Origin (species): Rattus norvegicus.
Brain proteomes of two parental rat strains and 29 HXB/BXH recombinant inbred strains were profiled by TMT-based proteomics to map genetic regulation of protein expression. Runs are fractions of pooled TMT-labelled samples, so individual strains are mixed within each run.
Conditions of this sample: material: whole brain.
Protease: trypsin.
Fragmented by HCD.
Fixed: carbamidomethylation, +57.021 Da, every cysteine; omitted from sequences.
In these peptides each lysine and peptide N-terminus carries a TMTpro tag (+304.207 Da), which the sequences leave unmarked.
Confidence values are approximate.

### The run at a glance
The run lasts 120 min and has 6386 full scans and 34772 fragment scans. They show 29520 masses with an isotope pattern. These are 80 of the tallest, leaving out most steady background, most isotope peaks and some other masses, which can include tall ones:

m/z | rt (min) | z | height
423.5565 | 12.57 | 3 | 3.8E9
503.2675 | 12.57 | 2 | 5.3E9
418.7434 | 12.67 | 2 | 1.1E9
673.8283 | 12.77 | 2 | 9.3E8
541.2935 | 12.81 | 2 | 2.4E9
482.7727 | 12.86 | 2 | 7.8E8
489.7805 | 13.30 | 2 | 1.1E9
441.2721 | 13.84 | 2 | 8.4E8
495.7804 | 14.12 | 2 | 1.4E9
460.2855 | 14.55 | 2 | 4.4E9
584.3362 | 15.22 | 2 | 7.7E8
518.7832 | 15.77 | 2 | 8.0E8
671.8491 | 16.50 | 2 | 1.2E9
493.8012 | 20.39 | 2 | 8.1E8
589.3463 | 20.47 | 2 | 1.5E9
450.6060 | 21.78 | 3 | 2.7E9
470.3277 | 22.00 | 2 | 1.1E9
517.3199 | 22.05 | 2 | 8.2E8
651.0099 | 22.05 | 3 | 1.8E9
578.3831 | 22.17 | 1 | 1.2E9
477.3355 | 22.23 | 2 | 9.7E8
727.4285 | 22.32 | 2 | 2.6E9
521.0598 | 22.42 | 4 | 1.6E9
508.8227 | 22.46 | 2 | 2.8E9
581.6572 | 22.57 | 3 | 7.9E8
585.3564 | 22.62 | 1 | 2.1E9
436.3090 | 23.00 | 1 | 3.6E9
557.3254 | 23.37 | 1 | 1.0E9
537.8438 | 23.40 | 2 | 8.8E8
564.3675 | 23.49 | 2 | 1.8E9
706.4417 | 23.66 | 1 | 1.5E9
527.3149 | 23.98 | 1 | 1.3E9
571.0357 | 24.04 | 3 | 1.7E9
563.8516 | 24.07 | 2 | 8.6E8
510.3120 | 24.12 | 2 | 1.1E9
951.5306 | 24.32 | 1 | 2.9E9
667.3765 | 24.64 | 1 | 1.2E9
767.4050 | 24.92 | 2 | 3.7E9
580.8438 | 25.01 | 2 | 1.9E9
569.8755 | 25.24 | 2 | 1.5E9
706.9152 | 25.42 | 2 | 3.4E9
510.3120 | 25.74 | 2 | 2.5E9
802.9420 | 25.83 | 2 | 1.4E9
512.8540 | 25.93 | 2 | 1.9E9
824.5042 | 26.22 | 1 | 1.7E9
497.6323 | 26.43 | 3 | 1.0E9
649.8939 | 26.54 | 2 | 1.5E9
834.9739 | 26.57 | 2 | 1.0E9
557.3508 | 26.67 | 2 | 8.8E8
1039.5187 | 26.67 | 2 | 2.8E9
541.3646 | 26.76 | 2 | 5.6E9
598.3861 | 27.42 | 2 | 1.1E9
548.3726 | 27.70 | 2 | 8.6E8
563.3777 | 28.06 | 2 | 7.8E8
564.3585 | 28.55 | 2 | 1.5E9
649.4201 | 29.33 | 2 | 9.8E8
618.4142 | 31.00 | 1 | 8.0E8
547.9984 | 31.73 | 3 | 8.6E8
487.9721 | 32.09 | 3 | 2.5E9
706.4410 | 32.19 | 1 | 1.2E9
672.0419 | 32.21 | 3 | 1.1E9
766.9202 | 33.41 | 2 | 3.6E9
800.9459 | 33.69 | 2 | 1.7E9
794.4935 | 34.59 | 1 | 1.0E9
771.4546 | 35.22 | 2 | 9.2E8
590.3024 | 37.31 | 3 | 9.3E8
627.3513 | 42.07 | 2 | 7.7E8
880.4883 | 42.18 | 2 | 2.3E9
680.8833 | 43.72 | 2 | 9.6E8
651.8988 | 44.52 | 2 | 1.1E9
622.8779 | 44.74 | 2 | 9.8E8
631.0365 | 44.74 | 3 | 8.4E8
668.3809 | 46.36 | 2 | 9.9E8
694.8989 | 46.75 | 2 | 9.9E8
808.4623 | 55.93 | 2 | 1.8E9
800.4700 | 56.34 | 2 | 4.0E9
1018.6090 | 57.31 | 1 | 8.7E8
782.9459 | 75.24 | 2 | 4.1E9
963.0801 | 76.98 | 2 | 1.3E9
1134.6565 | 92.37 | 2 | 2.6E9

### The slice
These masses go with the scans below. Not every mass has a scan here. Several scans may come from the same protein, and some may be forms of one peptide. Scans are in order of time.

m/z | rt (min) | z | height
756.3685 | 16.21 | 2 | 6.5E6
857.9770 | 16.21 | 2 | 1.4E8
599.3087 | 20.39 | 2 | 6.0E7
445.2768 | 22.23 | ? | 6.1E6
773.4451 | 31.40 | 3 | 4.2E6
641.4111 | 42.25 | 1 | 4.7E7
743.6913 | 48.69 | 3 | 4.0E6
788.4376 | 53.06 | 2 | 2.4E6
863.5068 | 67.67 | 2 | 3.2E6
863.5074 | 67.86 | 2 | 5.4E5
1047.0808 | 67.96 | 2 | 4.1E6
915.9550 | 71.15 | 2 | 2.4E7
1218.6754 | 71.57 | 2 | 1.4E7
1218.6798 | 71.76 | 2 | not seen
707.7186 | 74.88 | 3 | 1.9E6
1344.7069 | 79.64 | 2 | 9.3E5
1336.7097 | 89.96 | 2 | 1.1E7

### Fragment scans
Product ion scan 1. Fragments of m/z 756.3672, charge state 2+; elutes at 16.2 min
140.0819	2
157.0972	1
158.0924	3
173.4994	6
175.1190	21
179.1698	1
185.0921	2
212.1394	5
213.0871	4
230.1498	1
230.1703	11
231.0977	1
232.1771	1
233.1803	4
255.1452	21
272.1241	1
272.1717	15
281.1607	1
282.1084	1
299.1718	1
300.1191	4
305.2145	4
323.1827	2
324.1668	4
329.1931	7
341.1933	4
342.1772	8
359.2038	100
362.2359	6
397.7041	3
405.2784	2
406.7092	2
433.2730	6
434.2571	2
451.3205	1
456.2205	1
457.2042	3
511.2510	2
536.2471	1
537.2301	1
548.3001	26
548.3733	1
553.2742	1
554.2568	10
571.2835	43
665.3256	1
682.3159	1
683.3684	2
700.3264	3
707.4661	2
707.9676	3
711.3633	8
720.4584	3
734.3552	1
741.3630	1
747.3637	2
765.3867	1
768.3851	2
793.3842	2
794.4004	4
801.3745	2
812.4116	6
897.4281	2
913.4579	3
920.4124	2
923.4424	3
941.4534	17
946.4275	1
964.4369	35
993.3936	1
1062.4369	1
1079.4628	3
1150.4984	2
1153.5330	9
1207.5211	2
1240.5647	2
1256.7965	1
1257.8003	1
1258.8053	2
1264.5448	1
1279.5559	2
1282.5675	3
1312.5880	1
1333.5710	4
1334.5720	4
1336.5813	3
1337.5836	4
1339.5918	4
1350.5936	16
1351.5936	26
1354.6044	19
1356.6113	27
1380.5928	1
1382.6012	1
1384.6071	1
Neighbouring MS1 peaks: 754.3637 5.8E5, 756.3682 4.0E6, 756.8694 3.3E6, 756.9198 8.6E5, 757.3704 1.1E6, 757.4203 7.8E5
Interpreted peaks: internal-SP-CO (157.0972), y(1)-NH3 (158.0924), y(1) (175.1190), internal-SP (185.0921), internal-PD (213.0871), internal-TE (231.0977), y(2)-NH3 (255.1452), y(2) (272.1717), internal-PDS-H2O (282.1084), internal-PDS (300.1191), tag ion (305.2145), y(3)-H2O (341.1933), y(3)-NH3 (342.1772), y(3) (359.2038), b(1) (362.2359), a(2) (405.2784), b(2) (433.2730), y(4)-H2O (456.2205), y(4)-NH3 (457.2042), b(3) (548.3001), y(5)-H2O (553.2742), y(5)-NH3 (554.2568), y(5) (571.2835), y(6)-H2O (682.3159), a(4) (683.3684), y(6) (700.3264), b(4) (711.3633), precursor-H2O^2+ (747.3637), b(5)-H2O (794.4004), y(7) (801.3745), b(5) (812.4116), a(6) (913.4579), b(6)-H2O (923.4424), b(6) (941.4534), y(8)-H2O (946.4275), y(8) (964.4369), y(9)-NH3 (1062.4369), y(9) (1079.4628), y(10) (1150.4984), b(8) (1153.5330), b(9) (1240.5647)
Matches: {"GADYTEPDSPR": "99%"}

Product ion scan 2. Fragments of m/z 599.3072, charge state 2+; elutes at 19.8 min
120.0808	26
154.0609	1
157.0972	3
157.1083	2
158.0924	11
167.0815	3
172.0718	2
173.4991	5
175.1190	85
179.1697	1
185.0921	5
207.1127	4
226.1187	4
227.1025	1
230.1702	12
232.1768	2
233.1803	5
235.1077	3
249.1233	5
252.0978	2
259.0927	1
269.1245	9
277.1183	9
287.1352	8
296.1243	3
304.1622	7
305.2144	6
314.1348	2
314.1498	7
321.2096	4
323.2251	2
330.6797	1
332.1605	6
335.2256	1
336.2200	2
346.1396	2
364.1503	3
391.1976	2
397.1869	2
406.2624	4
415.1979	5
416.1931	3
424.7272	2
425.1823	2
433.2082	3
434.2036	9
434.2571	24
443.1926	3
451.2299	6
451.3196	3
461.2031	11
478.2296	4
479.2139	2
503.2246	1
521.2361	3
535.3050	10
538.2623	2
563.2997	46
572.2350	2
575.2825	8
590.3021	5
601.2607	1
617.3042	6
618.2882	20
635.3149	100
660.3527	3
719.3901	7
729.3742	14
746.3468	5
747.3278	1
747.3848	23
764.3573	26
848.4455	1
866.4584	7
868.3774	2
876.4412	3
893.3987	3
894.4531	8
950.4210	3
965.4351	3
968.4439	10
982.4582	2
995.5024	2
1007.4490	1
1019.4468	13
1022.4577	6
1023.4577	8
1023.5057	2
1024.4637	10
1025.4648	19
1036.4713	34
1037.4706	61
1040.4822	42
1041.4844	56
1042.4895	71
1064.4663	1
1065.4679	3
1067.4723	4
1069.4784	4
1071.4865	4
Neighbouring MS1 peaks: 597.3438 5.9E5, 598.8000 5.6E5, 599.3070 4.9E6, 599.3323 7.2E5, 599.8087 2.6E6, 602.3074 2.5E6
Interpreted peaks: imm F (120.0808), internal-PS-CO (157.0972), y(1)-H2O (157.1083), y(1)-NH3 (158.0924), internal-PS-H2O (167.0815), y(1) (175.1190), internal-PS (185.0921), internal-SF-CO (207.1127), internal-EP (227.1025), internal-SF (235.1077), internal-FE-CO (249.1233), internal-FE (277.1183), y(2)-NH3 (287.1352), internal-EPS-H2O (296.1243), y(2) (304.1622), tag ion (305.2144), internal-EPS (314.1348), internal-PSF-H2O (314.1498), internal-PSF (332.1605), internal-SFE-H2O (346.1396), internal-SFE (364.1503), a(1) (406.2624), y(3)-NH3 (434.2036), b(1) (434.2571), y(3) (451.2299), internal-EPSF (461.2031), y(4)-NH3 (521.2361), a(2) (535.3050), y(4) (538.2623), b(2) (563.2997), precursor-H2O^2+ (590.3021), y(5)-H2O (617.3042), y(5)-NH3 (618.2882), y(5) (635.3149), b(3) (660.3527), a(4) (719.3901), b(4)-H2O (729.3742), y(6)-H2O (746.3468), y(6)-NH3 (747.3278), b(4) (747.3848), y(6) (764.3573), a(5) (866.4584), b(5)-H2O (876.4412), b(5) (894.4531)
Matches: {"EEPSFER": "99%"}

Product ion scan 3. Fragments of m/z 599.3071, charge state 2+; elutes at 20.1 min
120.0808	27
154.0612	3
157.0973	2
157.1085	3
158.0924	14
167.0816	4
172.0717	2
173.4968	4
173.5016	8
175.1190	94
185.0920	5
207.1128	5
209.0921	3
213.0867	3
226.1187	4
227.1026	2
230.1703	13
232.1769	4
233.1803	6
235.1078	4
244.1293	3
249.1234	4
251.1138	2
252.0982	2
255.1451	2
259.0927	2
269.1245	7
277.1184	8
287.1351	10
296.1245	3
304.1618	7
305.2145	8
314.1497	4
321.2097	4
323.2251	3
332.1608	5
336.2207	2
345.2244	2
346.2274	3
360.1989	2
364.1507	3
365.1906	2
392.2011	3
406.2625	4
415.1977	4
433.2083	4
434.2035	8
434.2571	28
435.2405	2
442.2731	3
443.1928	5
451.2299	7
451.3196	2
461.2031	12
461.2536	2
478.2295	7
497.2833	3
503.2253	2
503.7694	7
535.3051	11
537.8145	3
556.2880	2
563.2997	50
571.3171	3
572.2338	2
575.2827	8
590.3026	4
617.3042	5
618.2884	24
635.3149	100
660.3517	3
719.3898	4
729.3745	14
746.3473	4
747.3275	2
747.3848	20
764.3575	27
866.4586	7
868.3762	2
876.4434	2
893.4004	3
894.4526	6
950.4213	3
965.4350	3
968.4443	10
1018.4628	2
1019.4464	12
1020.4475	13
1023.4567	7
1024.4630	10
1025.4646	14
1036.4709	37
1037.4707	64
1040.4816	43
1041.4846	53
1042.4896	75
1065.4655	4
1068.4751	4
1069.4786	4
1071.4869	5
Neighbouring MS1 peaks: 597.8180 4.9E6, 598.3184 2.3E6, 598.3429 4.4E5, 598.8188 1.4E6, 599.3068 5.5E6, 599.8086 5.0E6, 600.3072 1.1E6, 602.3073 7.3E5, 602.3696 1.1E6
Same precursor as scan 2 and at about the same time. The peaks in common include that scan's b(3), b(4), b(5), y(1), y(2), y(3), y(5) and y(6).
Interpreted peaks: imm F (120.0808), internal-PS-CO (157.0973), y(1)-H2O (157.1085), y(1)-NH3 (158.0924), internal-PS-H2O (167.0816), y(1) (175.1190), internal-PS (185.0920), internal-SF-CO (207.1128), internal-EP-H2O (209.0921), internal-EP (227.1026), internal-SF (235.1078), internal-FE-CO (249.1234), internal-FE (277.1184), y(2)-NH3 (287.1351), y(2) (304.1618), tag ion (305.2145), internal-PSF-H2O (314.1497), internal-PSF (332.1608), internal-SFE (364.1507), a(1) (406.2625), y(3)-NH3 (434.2035), b(1) (434.2571), y(3) (451.2299), internal-EPSF (461.2031), a(2) (535.3051), b(2) (563.2997), precursor-H2O^2+ (590.3026), y(5)-H2O (617.3042), y(5)-NH3 (618.2884), y(5) (635.3149), b(3) (660.3517), a(4) (719.3898), b(4)-H2O (729.3745), y(6)-H2O (746.3473), y(6)-NH3 (747.3275), b(4) (747.3848), y(6) (764.3575), a(5) (866.4586), b(5)-H2O (876.4434), b(5) (894.4526)
Matches: {"EEPSFER": "99%"}

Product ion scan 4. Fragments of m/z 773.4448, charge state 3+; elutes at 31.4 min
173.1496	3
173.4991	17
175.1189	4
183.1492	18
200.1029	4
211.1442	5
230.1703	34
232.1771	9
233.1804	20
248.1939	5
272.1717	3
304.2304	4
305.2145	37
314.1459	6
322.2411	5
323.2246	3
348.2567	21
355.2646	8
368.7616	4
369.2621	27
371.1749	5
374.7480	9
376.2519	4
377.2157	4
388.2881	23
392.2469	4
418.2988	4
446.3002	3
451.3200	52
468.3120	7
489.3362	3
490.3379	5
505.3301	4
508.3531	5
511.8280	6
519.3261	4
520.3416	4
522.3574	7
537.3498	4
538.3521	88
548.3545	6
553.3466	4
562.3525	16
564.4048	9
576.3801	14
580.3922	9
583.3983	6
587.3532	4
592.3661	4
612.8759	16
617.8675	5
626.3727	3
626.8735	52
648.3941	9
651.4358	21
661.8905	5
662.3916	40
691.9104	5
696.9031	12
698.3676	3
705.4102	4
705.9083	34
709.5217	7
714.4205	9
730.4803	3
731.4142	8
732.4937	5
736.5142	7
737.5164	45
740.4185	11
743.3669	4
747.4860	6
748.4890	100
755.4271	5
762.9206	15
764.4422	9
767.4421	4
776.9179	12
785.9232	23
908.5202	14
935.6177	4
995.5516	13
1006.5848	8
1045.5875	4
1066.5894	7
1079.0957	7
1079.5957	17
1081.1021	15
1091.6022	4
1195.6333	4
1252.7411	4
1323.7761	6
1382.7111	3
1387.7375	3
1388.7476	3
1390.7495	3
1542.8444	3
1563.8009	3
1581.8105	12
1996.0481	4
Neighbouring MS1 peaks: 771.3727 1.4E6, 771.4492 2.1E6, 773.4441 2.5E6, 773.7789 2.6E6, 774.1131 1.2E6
Interpreted peaks: internal-PL-CO (183.1492), internal-PL (211.1442), tag ion (305.2145), b(1)^2+ (369.2621), internal-CPL (371.1749), y(4)^2+ (374.7480), y(1) (451.3200), b(3)^2+ (468.3120), b(4)^2+ (511.8280), y(2)-H2O (520.3416), y(2) (538.3521), b(5)-H2O^2+ (553.3466), b(5)^2+ (562.3525), b(6)-H2O^2+ (617.8675), b(6)^2+ (626.8735), y(3) (651.4358), b(7)^2+ (662.3916), b(8)-H2O^2+ (696.9031), b(8)^2+ (705.9083), a(1) (709.5217), y(4)-H2O (730.4803), b(1) (737.5164), y(4) (748.4890), precursor-H2O^3+ (767.4421), b(9)-H2O^2+ (776.9179), b(9)^2+ (785.9232), y(5) (908.5202), b(3) (935.6177), y(6) (995.5516), y(7) (1066.5894), y(8) (1195.6333), b(6) (1252.7411), b(7) (1323.7761), y(12)-H2O (1563.8009), y(12) (1581.8105)
Matches: {"KPTSTEASCPLSK": "99%"}

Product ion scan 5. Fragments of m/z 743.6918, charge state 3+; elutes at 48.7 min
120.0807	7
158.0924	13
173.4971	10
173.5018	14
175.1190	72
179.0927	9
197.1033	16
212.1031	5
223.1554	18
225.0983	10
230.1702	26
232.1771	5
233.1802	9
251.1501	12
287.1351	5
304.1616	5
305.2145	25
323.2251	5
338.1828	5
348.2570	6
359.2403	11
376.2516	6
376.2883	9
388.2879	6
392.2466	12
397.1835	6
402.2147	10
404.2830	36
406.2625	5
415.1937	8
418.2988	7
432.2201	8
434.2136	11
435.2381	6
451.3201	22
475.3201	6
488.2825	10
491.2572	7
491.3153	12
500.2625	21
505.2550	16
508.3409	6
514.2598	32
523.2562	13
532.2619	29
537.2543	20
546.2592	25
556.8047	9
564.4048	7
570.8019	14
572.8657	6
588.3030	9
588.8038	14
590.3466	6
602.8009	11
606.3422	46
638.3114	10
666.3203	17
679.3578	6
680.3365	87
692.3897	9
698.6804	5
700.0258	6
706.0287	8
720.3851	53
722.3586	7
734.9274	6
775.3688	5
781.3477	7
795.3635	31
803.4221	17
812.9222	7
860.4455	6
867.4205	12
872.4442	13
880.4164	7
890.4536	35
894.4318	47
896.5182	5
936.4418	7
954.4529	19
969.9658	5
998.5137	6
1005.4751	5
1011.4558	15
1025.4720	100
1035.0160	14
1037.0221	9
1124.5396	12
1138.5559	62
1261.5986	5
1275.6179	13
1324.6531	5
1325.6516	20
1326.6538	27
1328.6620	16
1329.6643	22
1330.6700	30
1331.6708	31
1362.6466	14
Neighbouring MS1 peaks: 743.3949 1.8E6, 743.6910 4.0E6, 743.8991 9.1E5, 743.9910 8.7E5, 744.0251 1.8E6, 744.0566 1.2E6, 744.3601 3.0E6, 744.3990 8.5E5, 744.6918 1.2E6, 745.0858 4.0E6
Interpreted peaks: imm F (120.0807), y(1)-NH3 (158.0924), y(1) (175.1190), internal-SH-CO (197.1033), internal-HL-CO (223.1554), internal-SH (225.0983), internal-HL (251.1501), y(2)-NH3 (287.1351), y(2) (304.1616), tag ion (305.2145), internal-SHL (338.1828), a(1) (376.2883), b(1) (404.2830), y(3)-NH3 (415.1937), y(3) (432.2201), b(2) (491.3153), b(7)-H2O^2+ (537.2543), b(7)^2+ (546.2592), b(8)^2+ (602.8009), b(3) (606.3422), y(10)^2+ (638.3114), y(5) (680.3365), a(4) (692.3897), b(4) (720.3851), precursor-CH4SO^3+ (722.3586), b(11)^2+ (775.3688), y(6) (795.3635), b(5)-CH4SO (803.4221), b(5) (867.4205), b(6)-CH4SO (890.4536), y(7) (894.4318), b(6)-H2O (936.4418), b(6) (954.4529), y(8) (1025.4720), y(9) (1138.5559), y(10) (1275.6179), y(11) (1362.6466)
Matches: {"VSDNM[Oxidation]SHLMVDFTQER": "99%"}

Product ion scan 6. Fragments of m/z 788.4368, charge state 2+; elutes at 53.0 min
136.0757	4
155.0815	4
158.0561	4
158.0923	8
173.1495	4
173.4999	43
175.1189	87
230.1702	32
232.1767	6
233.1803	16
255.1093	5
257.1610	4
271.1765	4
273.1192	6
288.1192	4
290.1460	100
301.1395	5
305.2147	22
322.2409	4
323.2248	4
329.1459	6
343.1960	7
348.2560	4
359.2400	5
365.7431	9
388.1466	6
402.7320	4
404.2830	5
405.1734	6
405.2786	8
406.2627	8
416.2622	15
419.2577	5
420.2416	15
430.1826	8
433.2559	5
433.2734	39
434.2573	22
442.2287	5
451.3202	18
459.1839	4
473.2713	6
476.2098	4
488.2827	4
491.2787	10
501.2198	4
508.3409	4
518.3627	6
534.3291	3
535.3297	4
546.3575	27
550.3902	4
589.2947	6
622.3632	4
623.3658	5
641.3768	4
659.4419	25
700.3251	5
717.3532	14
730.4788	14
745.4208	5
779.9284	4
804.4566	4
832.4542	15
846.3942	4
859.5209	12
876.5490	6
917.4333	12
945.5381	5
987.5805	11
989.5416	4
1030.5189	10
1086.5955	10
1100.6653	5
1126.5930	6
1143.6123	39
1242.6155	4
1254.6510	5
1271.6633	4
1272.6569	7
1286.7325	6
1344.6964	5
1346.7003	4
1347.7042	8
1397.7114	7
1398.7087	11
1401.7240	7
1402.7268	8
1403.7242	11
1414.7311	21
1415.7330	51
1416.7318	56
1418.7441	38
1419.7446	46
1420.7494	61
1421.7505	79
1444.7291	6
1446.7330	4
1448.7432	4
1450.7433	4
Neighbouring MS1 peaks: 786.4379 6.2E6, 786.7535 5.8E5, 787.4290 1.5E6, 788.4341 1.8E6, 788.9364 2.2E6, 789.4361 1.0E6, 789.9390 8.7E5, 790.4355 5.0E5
Interpreted peaks: y(1)-NH3 (158.0923), y(1) (175.1189), y(2)-NH3 (273.1192), y(2) (290.1460), tag ion (305.2147), internal-AEQ (329.1459), y(3)-NH3 (388.1466), y(3) (405.1734), a(1) (405.2786), b(1) (433.2734), internal-LAEQ (442.2287), y(4)-NH3 (459.1839), y(4) (476.2098), a(2) (518.3627), b(2) (546.3575), y(5) (589.2947), b(3) (659.4419), y(6)-NH3 (700.3251), y(6) (717.3532), b(4) (730.4788), precursor-NH3^2+ (779.9284), y(7) (846.3942), b(5) (859.5209), y(8) (917.4333), b(6) (987.5805), y(9) (1030.5189), b(7) (1100.6653), b(9) (1286.7325)
Matches: {"QLLAEQLADDR": "99%"}
Probably co-isolated: EGPPFISEAAVR, charge 2, m/z 788.94; its peaks: y(4) (416.2622), b(2) (491.2787), y(7) (745.4208), b(5) (832.4542), b(6) (945.5381), y(9) (989.5416), y(10) (1086.5955), y(11) (1143.6123)

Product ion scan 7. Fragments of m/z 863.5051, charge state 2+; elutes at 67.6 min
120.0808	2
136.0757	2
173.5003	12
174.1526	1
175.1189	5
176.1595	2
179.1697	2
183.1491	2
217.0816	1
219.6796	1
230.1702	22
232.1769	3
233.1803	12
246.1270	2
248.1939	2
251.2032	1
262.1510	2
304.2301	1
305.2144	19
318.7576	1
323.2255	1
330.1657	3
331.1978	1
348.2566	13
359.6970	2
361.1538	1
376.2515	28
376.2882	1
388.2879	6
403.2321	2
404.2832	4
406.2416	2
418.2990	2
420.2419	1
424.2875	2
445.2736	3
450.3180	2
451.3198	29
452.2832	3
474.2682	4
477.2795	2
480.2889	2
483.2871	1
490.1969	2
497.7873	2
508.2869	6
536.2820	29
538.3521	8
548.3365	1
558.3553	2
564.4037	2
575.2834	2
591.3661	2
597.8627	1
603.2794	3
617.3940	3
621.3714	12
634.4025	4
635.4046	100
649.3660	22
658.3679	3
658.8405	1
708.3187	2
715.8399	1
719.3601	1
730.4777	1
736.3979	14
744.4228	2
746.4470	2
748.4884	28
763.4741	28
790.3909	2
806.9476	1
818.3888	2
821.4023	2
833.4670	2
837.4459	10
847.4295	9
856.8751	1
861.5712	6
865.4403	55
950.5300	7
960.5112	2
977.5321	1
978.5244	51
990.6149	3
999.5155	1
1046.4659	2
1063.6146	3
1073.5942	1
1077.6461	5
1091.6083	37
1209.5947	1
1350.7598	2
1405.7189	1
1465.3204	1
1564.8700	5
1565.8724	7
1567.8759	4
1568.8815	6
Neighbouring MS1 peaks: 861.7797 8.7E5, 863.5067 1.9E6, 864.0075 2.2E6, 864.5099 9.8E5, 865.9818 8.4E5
Interpreted peaks: internal-SE (217.0816), tag ion (305.2144), internal-ISE (330.1657), a(1) (348.2566), internal-CIS (361.1538), b(1) (376.2515), y(1) (451.3198), internal-CISE (490.1969), a(2) (508.2869), b(2) (536.2820), y(2) (538.3521), y(3)-H2O (617.3940), a(3) (621.3714), y(3) (635.4046), b(3) (649.3660), y(4)-H2O (730.4777), b(4) (736.3979), y(4) (748.4884), a(5) (837.4459), b(5)-H2O (847.4295), y(5) (861.5712), b(5) (865.4403), a(6) (950.5300), b(6)-H2O (960.5112), b(6) (978.5244), y(6) (990.6149), a(7) (1063.6146), b(7)-H2O (1073.5942), y(7) (1077.6461), b(7) (1091.6083), y(9) (1350.7598)
Matches: {"ACISEILPSK": "99%"}

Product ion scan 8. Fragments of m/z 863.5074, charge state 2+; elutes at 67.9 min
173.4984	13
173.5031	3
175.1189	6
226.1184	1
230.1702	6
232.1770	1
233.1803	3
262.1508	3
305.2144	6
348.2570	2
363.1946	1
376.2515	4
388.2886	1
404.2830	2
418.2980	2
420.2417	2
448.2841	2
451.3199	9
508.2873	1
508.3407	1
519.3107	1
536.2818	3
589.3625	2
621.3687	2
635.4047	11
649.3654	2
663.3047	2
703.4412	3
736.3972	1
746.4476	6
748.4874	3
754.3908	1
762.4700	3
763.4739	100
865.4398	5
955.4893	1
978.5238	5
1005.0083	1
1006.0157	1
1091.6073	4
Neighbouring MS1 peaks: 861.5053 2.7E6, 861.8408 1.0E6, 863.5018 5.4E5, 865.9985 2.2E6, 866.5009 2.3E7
The same precursor as scan 7 and at about the same time. Shared peaks include scan 7's b(3), b(4), b(5), b(6), b(7), y(1), y(3) and y(4).
Interpreted peaks: tag ion (305.2144), a(1) (348.2570), b(1) (376.2515), y(1) (451.3199), a(2) (508.2873), b(2) (536.2818), a(3) (621.3687), y(3) (635.4047), b(3) (649.3654), b(4) (736.3972), y(4) (748.4874), b(5) (865.4398), b(6) (978.5238), b(7) (1091.6073)
Matches: {"ACISEILPSK": "99%"}

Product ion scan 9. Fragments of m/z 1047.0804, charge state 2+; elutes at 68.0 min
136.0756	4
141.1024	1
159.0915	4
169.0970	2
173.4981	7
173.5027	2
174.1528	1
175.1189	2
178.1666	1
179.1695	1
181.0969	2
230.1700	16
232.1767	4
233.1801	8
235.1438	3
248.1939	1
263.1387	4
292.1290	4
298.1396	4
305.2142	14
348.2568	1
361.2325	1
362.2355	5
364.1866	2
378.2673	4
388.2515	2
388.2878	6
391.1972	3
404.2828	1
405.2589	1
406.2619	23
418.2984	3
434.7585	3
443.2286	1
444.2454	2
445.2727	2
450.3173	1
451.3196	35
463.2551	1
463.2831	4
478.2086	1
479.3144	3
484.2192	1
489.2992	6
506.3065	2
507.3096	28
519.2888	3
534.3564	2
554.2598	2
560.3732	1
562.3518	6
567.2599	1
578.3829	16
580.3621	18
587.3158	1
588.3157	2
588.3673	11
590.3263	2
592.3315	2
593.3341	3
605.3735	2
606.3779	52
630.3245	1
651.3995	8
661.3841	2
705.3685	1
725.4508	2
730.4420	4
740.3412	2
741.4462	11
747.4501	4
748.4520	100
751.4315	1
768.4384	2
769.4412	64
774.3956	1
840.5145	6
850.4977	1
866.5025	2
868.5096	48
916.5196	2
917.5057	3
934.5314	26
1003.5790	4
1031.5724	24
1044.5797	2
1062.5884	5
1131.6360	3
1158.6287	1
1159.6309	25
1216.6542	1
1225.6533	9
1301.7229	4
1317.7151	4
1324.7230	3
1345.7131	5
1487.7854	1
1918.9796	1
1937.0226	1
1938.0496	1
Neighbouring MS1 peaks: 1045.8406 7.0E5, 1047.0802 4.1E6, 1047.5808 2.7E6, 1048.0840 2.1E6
Interpreted peaks: imm Y (136.0756), internal-PA-CO (141.1024), imm W (159.0915), internal-PA (169.0970), internal-VY-CO (235.1438), internal-VY (263.1387), internal-YQ (292.1290), internal-PAE (298.1396), tag ion (305.2142), internal-TVY (364.1866), a(1) (378.2673), internal-VYQ (391.1972), b(1) (406.2619), y(1) (451.3196), internal-TVYV (463.2551), internal-YQW (478.2086), a(2) (479.3144), internal-WPAE (484.2192), b(2)-H2O (489.2992), b(2) (507.3096), internal-YVYQ (554.2598), y(2)-H2O (562.3518), a(3) (578.3829), y(2) (580.3621), b(3)-H2O (588.3673), b(3) (606.3779), y(3) (651.3995), y(4)-H2O (730.4420), a(4) (741.4462), y(4) (748.4520), b(4)-H2O (751.4315), b(4) (769.4412), a(5) (840.5145), b(5)-H2O (850.4977), b(5) (868.5096), y(5)-H2O (916.5196), y(5)-NH3 (917.5057), y(5) (934.5314), a(6) (1003.5790), b(6) (1031.5724), y(6)-H2O (1044.5797), y(6) (1062.5884), a(7) (1131.6360), b(7) (1159.6309), y(7) (1225.6533), a(8) (1317.7151), y(8) (1324.7230), b(8) (1345.7131), y(9) (1487.7854)
Matches: {"TTVYVYQWPAEK": "99%"}

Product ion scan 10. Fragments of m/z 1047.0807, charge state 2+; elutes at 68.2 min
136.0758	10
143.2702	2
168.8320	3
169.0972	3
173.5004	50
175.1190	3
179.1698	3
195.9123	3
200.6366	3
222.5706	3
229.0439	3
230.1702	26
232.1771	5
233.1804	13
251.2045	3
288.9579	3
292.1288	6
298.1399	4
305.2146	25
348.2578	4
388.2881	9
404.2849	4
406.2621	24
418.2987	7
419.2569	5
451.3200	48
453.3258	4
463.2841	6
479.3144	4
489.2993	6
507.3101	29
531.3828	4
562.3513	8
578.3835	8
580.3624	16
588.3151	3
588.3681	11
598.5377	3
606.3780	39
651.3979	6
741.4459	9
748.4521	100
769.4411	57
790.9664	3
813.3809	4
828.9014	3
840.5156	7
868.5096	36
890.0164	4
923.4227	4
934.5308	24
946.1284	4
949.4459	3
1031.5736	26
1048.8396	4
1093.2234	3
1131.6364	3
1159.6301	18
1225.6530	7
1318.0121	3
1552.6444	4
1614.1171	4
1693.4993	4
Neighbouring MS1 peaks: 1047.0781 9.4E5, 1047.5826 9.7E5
Same precursor as scan 9 and at about the same time. Recurring here: that scan's b(6), b(7), y(1), y(2), y(3), y(4), y(5) and y(7).
Interpreted peaks: imm Y (136.0758), internal-PA (169.0972), internal-YQ (292.1288), internal-PAE (298.1399), tag ion (305.2146), b(1) (406.2621), y(1) (451.3200), a(2) (479.3144), b(2)-H2O (489.2993), b(2) (507.3101), y(2)-H2O (562.3513), a(3) (578.3835), y(2) (580.3624), b(3)-H2O (588.3681), b(3) (606.3780), y(3) (651.3979), a(4) (741.4459), y(4) (748.4521), b(4) (769.4411), a(5) (840.5156), b(5) (868.5096), y(5) (934.5308), b(6) (1031.5736), a(7) (1131.6364), b(7) (1159.6301), y(7) (1225.6530)
Matches: {"TTVYVYQWPAEK": "99%"}

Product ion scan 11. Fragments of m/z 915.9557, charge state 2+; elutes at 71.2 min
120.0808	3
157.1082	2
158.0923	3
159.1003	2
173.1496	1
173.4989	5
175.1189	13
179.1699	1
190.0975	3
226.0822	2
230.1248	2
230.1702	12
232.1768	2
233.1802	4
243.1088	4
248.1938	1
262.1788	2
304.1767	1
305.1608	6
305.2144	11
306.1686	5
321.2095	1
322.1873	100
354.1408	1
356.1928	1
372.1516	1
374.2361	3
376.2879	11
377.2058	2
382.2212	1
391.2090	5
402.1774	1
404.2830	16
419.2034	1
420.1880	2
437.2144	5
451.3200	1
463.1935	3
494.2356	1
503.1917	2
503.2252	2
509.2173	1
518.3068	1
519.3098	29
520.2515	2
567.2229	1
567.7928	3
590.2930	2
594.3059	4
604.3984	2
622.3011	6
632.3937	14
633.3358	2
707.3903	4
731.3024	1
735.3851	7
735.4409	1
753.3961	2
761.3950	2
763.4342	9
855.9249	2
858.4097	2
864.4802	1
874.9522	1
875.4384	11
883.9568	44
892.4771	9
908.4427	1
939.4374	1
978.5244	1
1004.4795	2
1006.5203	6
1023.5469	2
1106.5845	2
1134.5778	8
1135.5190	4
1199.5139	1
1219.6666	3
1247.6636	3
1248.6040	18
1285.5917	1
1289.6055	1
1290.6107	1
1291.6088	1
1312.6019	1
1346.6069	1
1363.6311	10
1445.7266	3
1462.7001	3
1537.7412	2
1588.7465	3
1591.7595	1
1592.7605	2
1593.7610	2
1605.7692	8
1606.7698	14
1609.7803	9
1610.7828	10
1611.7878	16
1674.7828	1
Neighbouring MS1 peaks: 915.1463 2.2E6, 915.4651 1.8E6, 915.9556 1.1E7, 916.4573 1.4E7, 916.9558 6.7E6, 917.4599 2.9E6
Interpreted peaks: imm F (120.0808), y(1)-H2O (157.1082), y(1)-NH3 (158.0923), y(1) (175.1189), internal-NQ (243.1088), y(2)-H2O (304.1767), y(2)-NH3 (305.1608), tag ion (305.2144), y(2) (322.1873), internal-ENQ-H2O (354.1408), internal-NQI (356.1928), internal-ENQ (372.1516), a(1) (376.2879), b(1) (404.2830), y(3)-H2O (419.2034), y(3)-NH3 (420.1880), y(3) (437.2144), internal-MENQ (503.1917), internal-NQIM[Oxidation] (503.2252), b(2) (519.3098), y(4)-CH4SO (520.2515), y(4)-NH3 (567.2229), a(3) (604.3984), b(3) (632.3937), y(5)-CH4SO (633.3358), a(4) (735.4409), y(6)-CH4SO (761.3950), b(4) (763.4342), a(5) (864.4802), y(7)-CH4SO (875.4384), precursor-CH4SO^2+ (883.9568), b(5) (892.4771), y(7) (939.4374), a(6) (978.5244), y(8)-CH4SO (1004.4795), b(6) (1006.5203), a(7) (1106.5845), b(7) (1134.5778), y(9)-CH4SO (1135.5190), y(9) (1199.5139), a(8) (1219.6666), b(8) (1247.6636), y(10)-CH4SO (1248.6040), y(10) (1312.6019), y(11)-CH4SO (1363.6311), b(10)-CH4SO (1445.7266)
Matches: {"VDIMENQIM[Oxidation]DFR": "99%"}

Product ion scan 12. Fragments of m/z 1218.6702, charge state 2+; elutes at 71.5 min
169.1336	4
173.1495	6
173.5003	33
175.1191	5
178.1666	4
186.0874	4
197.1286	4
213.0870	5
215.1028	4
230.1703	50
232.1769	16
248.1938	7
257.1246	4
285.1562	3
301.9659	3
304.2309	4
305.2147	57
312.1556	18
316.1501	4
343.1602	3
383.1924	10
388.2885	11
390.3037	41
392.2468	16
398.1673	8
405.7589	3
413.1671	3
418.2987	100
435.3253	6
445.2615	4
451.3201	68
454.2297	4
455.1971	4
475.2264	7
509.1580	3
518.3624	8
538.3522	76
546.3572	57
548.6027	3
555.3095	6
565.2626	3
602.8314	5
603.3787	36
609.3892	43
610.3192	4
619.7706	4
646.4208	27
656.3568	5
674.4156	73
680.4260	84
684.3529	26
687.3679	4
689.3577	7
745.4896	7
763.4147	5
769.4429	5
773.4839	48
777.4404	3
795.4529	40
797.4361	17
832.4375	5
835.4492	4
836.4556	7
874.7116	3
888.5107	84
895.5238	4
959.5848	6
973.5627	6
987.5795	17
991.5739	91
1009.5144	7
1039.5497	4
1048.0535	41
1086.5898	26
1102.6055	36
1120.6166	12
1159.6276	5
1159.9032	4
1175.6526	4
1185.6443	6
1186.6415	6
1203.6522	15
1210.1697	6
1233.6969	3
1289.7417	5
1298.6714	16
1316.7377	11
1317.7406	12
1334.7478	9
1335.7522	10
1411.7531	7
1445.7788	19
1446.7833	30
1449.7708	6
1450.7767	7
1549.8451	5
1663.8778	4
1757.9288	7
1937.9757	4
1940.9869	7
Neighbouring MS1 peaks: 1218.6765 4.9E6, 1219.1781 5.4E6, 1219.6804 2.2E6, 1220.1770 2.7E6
Interpreted peaks: internal-PV-CO (169.1336), internal-QG (186.0874), internal-PV (197.1286), internal-VD (215.1028), internal-QGA (257.1246), tag ion (305.2147), internal-PVD (312.1556), internal-VDT (316.1501), internal-GAVD (343.1602), internal-PVDA (383.1924), a(1) (390.3037), b(1) (418.2987), y(1) (451.3201), internal-PVDAA (454.2297), a(2) (518.3624), y(2) (538.3522), b(2) (546.3572), b(3) (603.3787), y(3) (609.3892), a(4) (646.4208), b(4) (674.4156), y(4) (680.4260), a(5) (745.4896), b(5) (773.4839), y(5)-H2O (777.4404), y(5) (795.4529), y(13)^2+ (832.4375), b(6) (888.5107), a(7) (959.5848), y(7)-H2O (973.5627), b(7) (987.5795), y(7) (991.5739), b(8) (1102.6055), y(8) (1120.6166), a(9) (1175.6526), b(9)-H2O (1185.6443), b(9)-H2O isotope (1186.6415), b(9) (1203.6522), precursor-NH3^2+ (1210.1697), y(9) (1233.6969), b(10) (1316.7377), b(10) isotope (1317.7406), y(10) (1334.7478), y(10) isotope (1335.7522), b(11) (1445.7788), b(11) isotope (1446.7833), y(11) (1449.7708), y(11) isotope (1450.7767), y(13) (1663.8778)
Matches: {"LQGAVDVDTLEPVDAASK": "90%"}

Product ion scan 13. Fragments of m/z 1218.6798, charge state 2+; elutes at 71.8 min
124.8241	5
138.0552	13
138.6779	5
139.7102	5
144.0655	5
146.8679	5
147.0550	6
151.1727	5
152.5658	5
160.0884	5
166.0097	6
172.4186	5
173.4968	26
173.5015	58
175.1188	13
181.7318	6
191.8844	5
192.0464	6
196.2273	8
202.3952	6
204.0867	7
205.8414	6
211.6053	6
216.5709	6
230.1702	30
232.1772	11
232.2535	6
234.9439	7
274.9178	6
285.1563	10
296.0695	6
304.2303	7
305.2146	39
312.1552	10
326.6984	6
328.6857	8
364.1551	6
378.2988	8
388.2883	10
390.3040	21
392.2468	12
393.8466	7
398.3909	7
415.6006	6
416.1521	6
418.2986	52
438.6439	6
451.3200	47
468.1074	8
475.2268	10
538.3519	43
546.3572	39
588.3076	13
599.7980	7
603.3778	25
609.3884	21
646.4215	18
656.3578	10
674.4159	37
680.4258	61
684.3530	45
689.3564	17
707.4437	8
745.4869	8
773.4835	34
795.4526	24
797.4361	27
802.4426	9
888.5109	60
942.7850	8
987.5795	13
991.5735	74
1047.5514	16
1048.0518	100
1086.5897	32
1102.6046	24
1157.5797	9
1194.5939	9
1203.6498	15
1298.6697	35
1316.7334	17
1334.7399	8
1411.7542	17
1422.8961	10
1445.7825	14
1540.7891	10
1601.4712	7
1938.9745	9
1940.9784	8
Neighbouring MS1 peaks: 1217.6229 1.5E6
Same precursor as scan 12 and at about the same time. The peaks in common include scan 12's b(11), y(1), y(2), y(3), y(4), y(5), y(7) and y(10).
Interpreted peaks: tag ion (305.2146), internal-PVD (312.1552), a(1) (390.3040), b(1) (418.2986), y(1) (451.3200), y(2) (538.3519), b(2) (546.3572), b(3) (603.3778), y(3) (609.3884), a(4) (646.4215), b(4) (674.4159), y(4) (680.4258), a(5) (745.4869), b(5) (773.4835), y(5) (795.4526), b(6) (888.5109), b(7) (987.5795), y(7) (991.5735), b(8) (1102.6046), b(9) (1203.6498), b(10) (1316.7334), y(10) (1334.7399), b(11) (1445.7825)
Matches: {"LQGAVDVDTLEPVDAASK": "99%"}

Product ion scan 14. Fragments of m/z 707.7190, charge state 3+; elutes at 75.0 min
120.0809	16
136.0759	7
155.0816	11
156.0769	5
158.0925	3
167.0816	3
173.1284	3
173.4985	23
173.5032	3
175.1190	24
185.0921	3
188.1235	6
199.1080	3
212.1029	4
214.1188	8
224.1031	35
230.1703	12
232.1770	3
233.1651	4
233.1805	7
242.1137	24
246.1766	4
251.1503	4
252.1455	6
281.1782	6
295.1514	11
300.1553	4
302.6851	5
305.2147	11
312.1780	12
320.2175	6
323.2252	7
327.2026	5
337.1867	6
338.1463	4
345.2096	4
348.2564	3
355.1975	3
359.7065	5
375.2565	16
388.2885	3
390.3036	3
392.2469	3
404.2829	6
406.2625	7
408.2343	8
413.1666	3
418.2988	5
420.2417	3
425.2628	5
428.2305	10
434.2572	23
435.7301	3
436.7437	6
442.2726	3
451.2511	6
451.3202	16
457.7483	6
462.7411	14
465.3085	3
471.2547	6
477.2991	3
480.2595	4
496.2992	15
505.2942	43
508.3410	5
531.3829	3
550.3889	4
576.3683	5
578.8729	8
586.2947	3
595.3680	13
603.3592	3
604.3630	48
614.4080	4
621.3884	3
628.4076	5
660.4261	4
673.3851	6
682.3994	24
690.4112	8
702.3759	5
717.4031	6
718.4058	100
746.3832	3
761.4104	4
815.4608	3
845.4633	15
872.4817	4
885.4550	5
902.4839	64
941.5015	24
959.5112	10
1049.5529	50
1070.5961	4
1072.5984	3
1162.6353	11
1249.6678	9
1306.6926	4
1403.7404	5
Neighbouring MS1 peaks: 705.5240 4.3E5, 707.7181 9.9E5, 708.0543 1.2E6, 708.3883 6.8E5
Interpreted peaks: imm F (120.0809), imm Y (136.0759), internal-PG (155.0816), y(1)-NH3 (158.0925), y(1) (175.1190), internal-NP (212.1029), internal-VN (214.1188), internal-PGS-H2O (224.1031), internal-PGS (242.1137), internal-LH (251.1503), y(2)-NH3 (295.1514), tag ion (305.2147), y(2) (312.1780), internal-PGSL (355.1975), a(1) (406.2625), y(3)-NH3 (408.2343), y(3) (425.2628), b(1) (434.2572), a(2) (477.2991), y(4) (496.2992), b(2) (505.2942), a(3) (576.3683), y(5) (595.3680), b(3) (604.3630), y(6) (682.3994), a(4) (690.4112), y(13)^2+ (702.3759), b(4) (718.4058), b(5) (815.4608), y(7) (845.4633), b(6) (872.4817), y(8)-NH3 (885.4550), y(8) (902.4839), b(7)-H2O (941.5015), b(7) (959.5112), y(9) (1049.5529), b(8) (1072.5984), y(10) (1162.6353), y(11) (1249.6678), y(12) (1306.6926), y(13) (1403.7404)
Matches: {"EAVNPGSLFGYSVALHR": "99%"}

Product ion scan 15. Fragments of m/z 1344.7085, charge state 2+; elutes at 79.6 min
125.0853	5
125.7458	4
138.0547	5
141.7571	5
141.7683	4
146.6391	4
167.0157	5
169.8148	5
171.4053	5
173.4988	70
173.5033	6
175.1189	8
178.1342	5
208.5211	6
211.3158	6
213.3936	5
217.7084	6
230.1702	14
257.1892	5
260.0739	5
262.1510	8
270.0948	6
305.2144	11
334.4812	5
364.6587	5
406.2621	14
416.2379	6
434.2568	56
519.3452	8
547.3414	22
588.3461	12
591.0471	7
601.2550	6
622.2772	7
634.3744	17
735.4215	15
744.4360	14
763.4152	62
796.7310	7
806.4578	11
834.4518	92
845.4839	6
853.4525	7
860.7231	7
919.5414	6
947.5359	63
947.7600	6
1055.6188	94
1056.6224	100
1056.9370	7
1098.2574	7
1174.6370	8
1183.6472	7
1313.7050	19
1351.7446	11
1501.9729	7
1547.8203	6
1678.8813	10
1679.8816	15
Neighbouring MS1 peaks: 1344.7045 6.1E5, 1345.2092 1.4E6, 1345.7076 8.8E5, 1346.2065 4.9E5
Interpreted peaks: y(1) (175.1189), y(2) (262.1510), tag ion (305.2144), a(1) (406.2621), b(1) (434.2568), a(2) (519.3452), b(2) (547.3414), y(6) (588.3461), b(3) (634.3744), a(4) (735.4215), y(8) (744.4360), b(4) (763.4152), a(5) (806.4578), b(5) (834.4518), y(9) (845.4839), a(6) (919.5414), b(6) (947.5359), y(11) (1055.6188), y(11) isotope (1056.6224)
Matches: {"ELSEALPETPM[Oxidation]DPITGVGVVASR": "99%"}

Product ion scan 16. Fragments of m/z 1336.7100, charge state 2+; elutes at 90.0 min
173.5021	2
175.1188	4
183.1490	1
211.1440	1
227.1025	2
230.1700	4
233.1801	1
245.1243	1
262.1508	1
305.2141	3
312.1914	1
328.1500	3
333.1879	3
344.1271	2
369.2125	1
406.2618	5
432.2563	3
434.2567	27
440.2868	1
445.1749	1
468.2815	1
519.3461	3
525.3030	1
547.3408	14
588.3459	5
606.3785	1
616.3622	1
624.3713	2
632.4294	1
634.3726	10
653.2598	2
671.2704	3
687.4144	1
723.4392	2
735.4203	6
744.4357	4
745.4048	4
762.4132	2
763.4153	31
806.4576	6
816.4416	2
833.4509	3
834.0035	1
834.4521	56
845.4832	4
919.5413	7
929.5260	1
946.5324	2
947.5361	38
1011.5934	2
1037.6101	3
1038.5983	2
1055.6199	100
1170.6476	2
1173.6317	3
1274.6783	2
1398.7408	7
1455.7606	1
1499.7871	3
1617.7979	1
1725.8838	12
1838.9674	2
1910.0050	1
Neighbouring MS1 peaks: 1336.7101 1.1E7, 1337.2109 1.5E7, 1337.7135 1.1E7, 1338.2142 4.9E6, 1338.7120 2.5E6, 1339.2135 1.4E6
Compared with scan 15, the neutral mass is about 16.00 Da lighter. Recurring here: scan 15's b(5), b(6), y(1), y(2), y(6), y(8), y(9) and y(11).
Interpreted peaks: y(1) (175.1188), internal-LP-CO (183.1490), internal-LP (211.1440), internal-PE (227.1025), y(2)-NH3 (245.1243), y(2) (262.1508), tag ion (305.2141), internal-PIT (312.1914), internal-PET (328.1500), y(3) (333.1879), internal-PMD (344.1271), internal-PITG (369.2125), a(1) (406.2618), y(4) (432.2563), b(1) (434.2567), internal-TPMD (445.1749), internal-PITGV (468.2815), a(2) (519.3461), internal-PITGVG (525.3030), b(2) (547.3408), y(6) (588.3459), a(3) (606.3785), b(3)-H2O (616.3622), b(3) (634.3726), internal-PETPMD (671.2704), y(7) (687.4144), a(4) (735.4203), y(8) (744.4357), b(4)-H2O (745.4048), b(4) (763.4153), a(5) (806.4576), b(5)-H2O (816.4416), b(5) (834.4521), y(9) (845.4832), a(6) (919.5413), b(6)-H2O (929.5260), b(6) (947.5361), y(11)-H2O (1037.6101), y(11)-NH3 (1038.5983), y(11) (1055.6199), y(12) (1170.6476), b(8) (1173.6317), b(9) (1274.6783), y(14) (1398.7408), y(15) (1499.7871), b(12) (1617.7979), y(17) (1725.8838), y(18) (1838.9674), y(19) (1910.0050)
Matches: {"ELSEALPETPMDPITGVGVVASR": "99%"}

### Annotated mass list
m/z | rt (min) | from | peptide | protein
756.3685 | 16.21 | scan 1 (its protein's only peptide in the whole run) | GADYTEPDSPR | Cacna1a (rests on one peptide)
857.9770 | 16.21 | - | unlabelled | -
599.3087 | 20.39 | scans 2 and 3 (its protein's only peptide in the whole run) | EEPSFER | Sltm (rests on one peptide)
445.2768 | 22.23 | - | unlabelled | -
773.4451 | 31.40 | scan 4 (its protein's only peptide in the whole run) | KPTSTEASCPLSK | Inppl1 (rests on one peptide)
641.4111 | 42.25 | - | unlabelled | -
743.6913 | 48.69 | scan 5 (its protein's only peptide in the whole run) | VSDNM[Oxidation]SHLMVDFTQER | Fsd1 (rests on one peptide)
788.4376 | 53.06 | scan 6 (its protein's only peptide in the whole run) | QLLAEQLADDR | Stx16 (rests on one peptide)
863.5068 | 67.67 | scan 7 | ACISEILPSK | Sorbs1
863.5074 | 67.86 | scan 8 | ACISEILPSK | Sorbs1
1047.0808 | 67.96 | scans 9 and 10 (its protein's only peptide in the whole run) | TTVYVYQWPAEK | Entpd3 (rests on one peptide)
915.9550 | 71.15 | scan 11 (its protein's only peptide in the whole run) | VDIMENQIM[Oxidation]DFR | Gstm5 (rests on one peptide)
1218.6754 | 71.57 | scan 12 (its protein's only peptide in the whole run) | LQGAVDVDTLEPVDAASK | Baiap3 (rests on one peptide)
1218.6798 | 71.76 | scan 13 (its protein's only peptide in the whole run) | LQGAVDVDTLEPVDAASK | Baiap3 (rests on one peptide)
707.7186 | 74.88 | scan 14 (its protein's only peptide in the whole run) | EAVNPGSLFGYSVALHR | Itga3 (rests on one peptide)
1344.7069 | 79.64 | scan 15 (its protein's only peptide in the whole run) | ELSEALPETPM[Oxidation]DPITGVGVVASR | Mvb12b (rests on one peptide)
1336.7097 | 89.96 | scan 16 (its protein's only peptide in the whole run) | ELSEALPETPMDPITGVGVVASR | Mvb12b (rests on one peptide)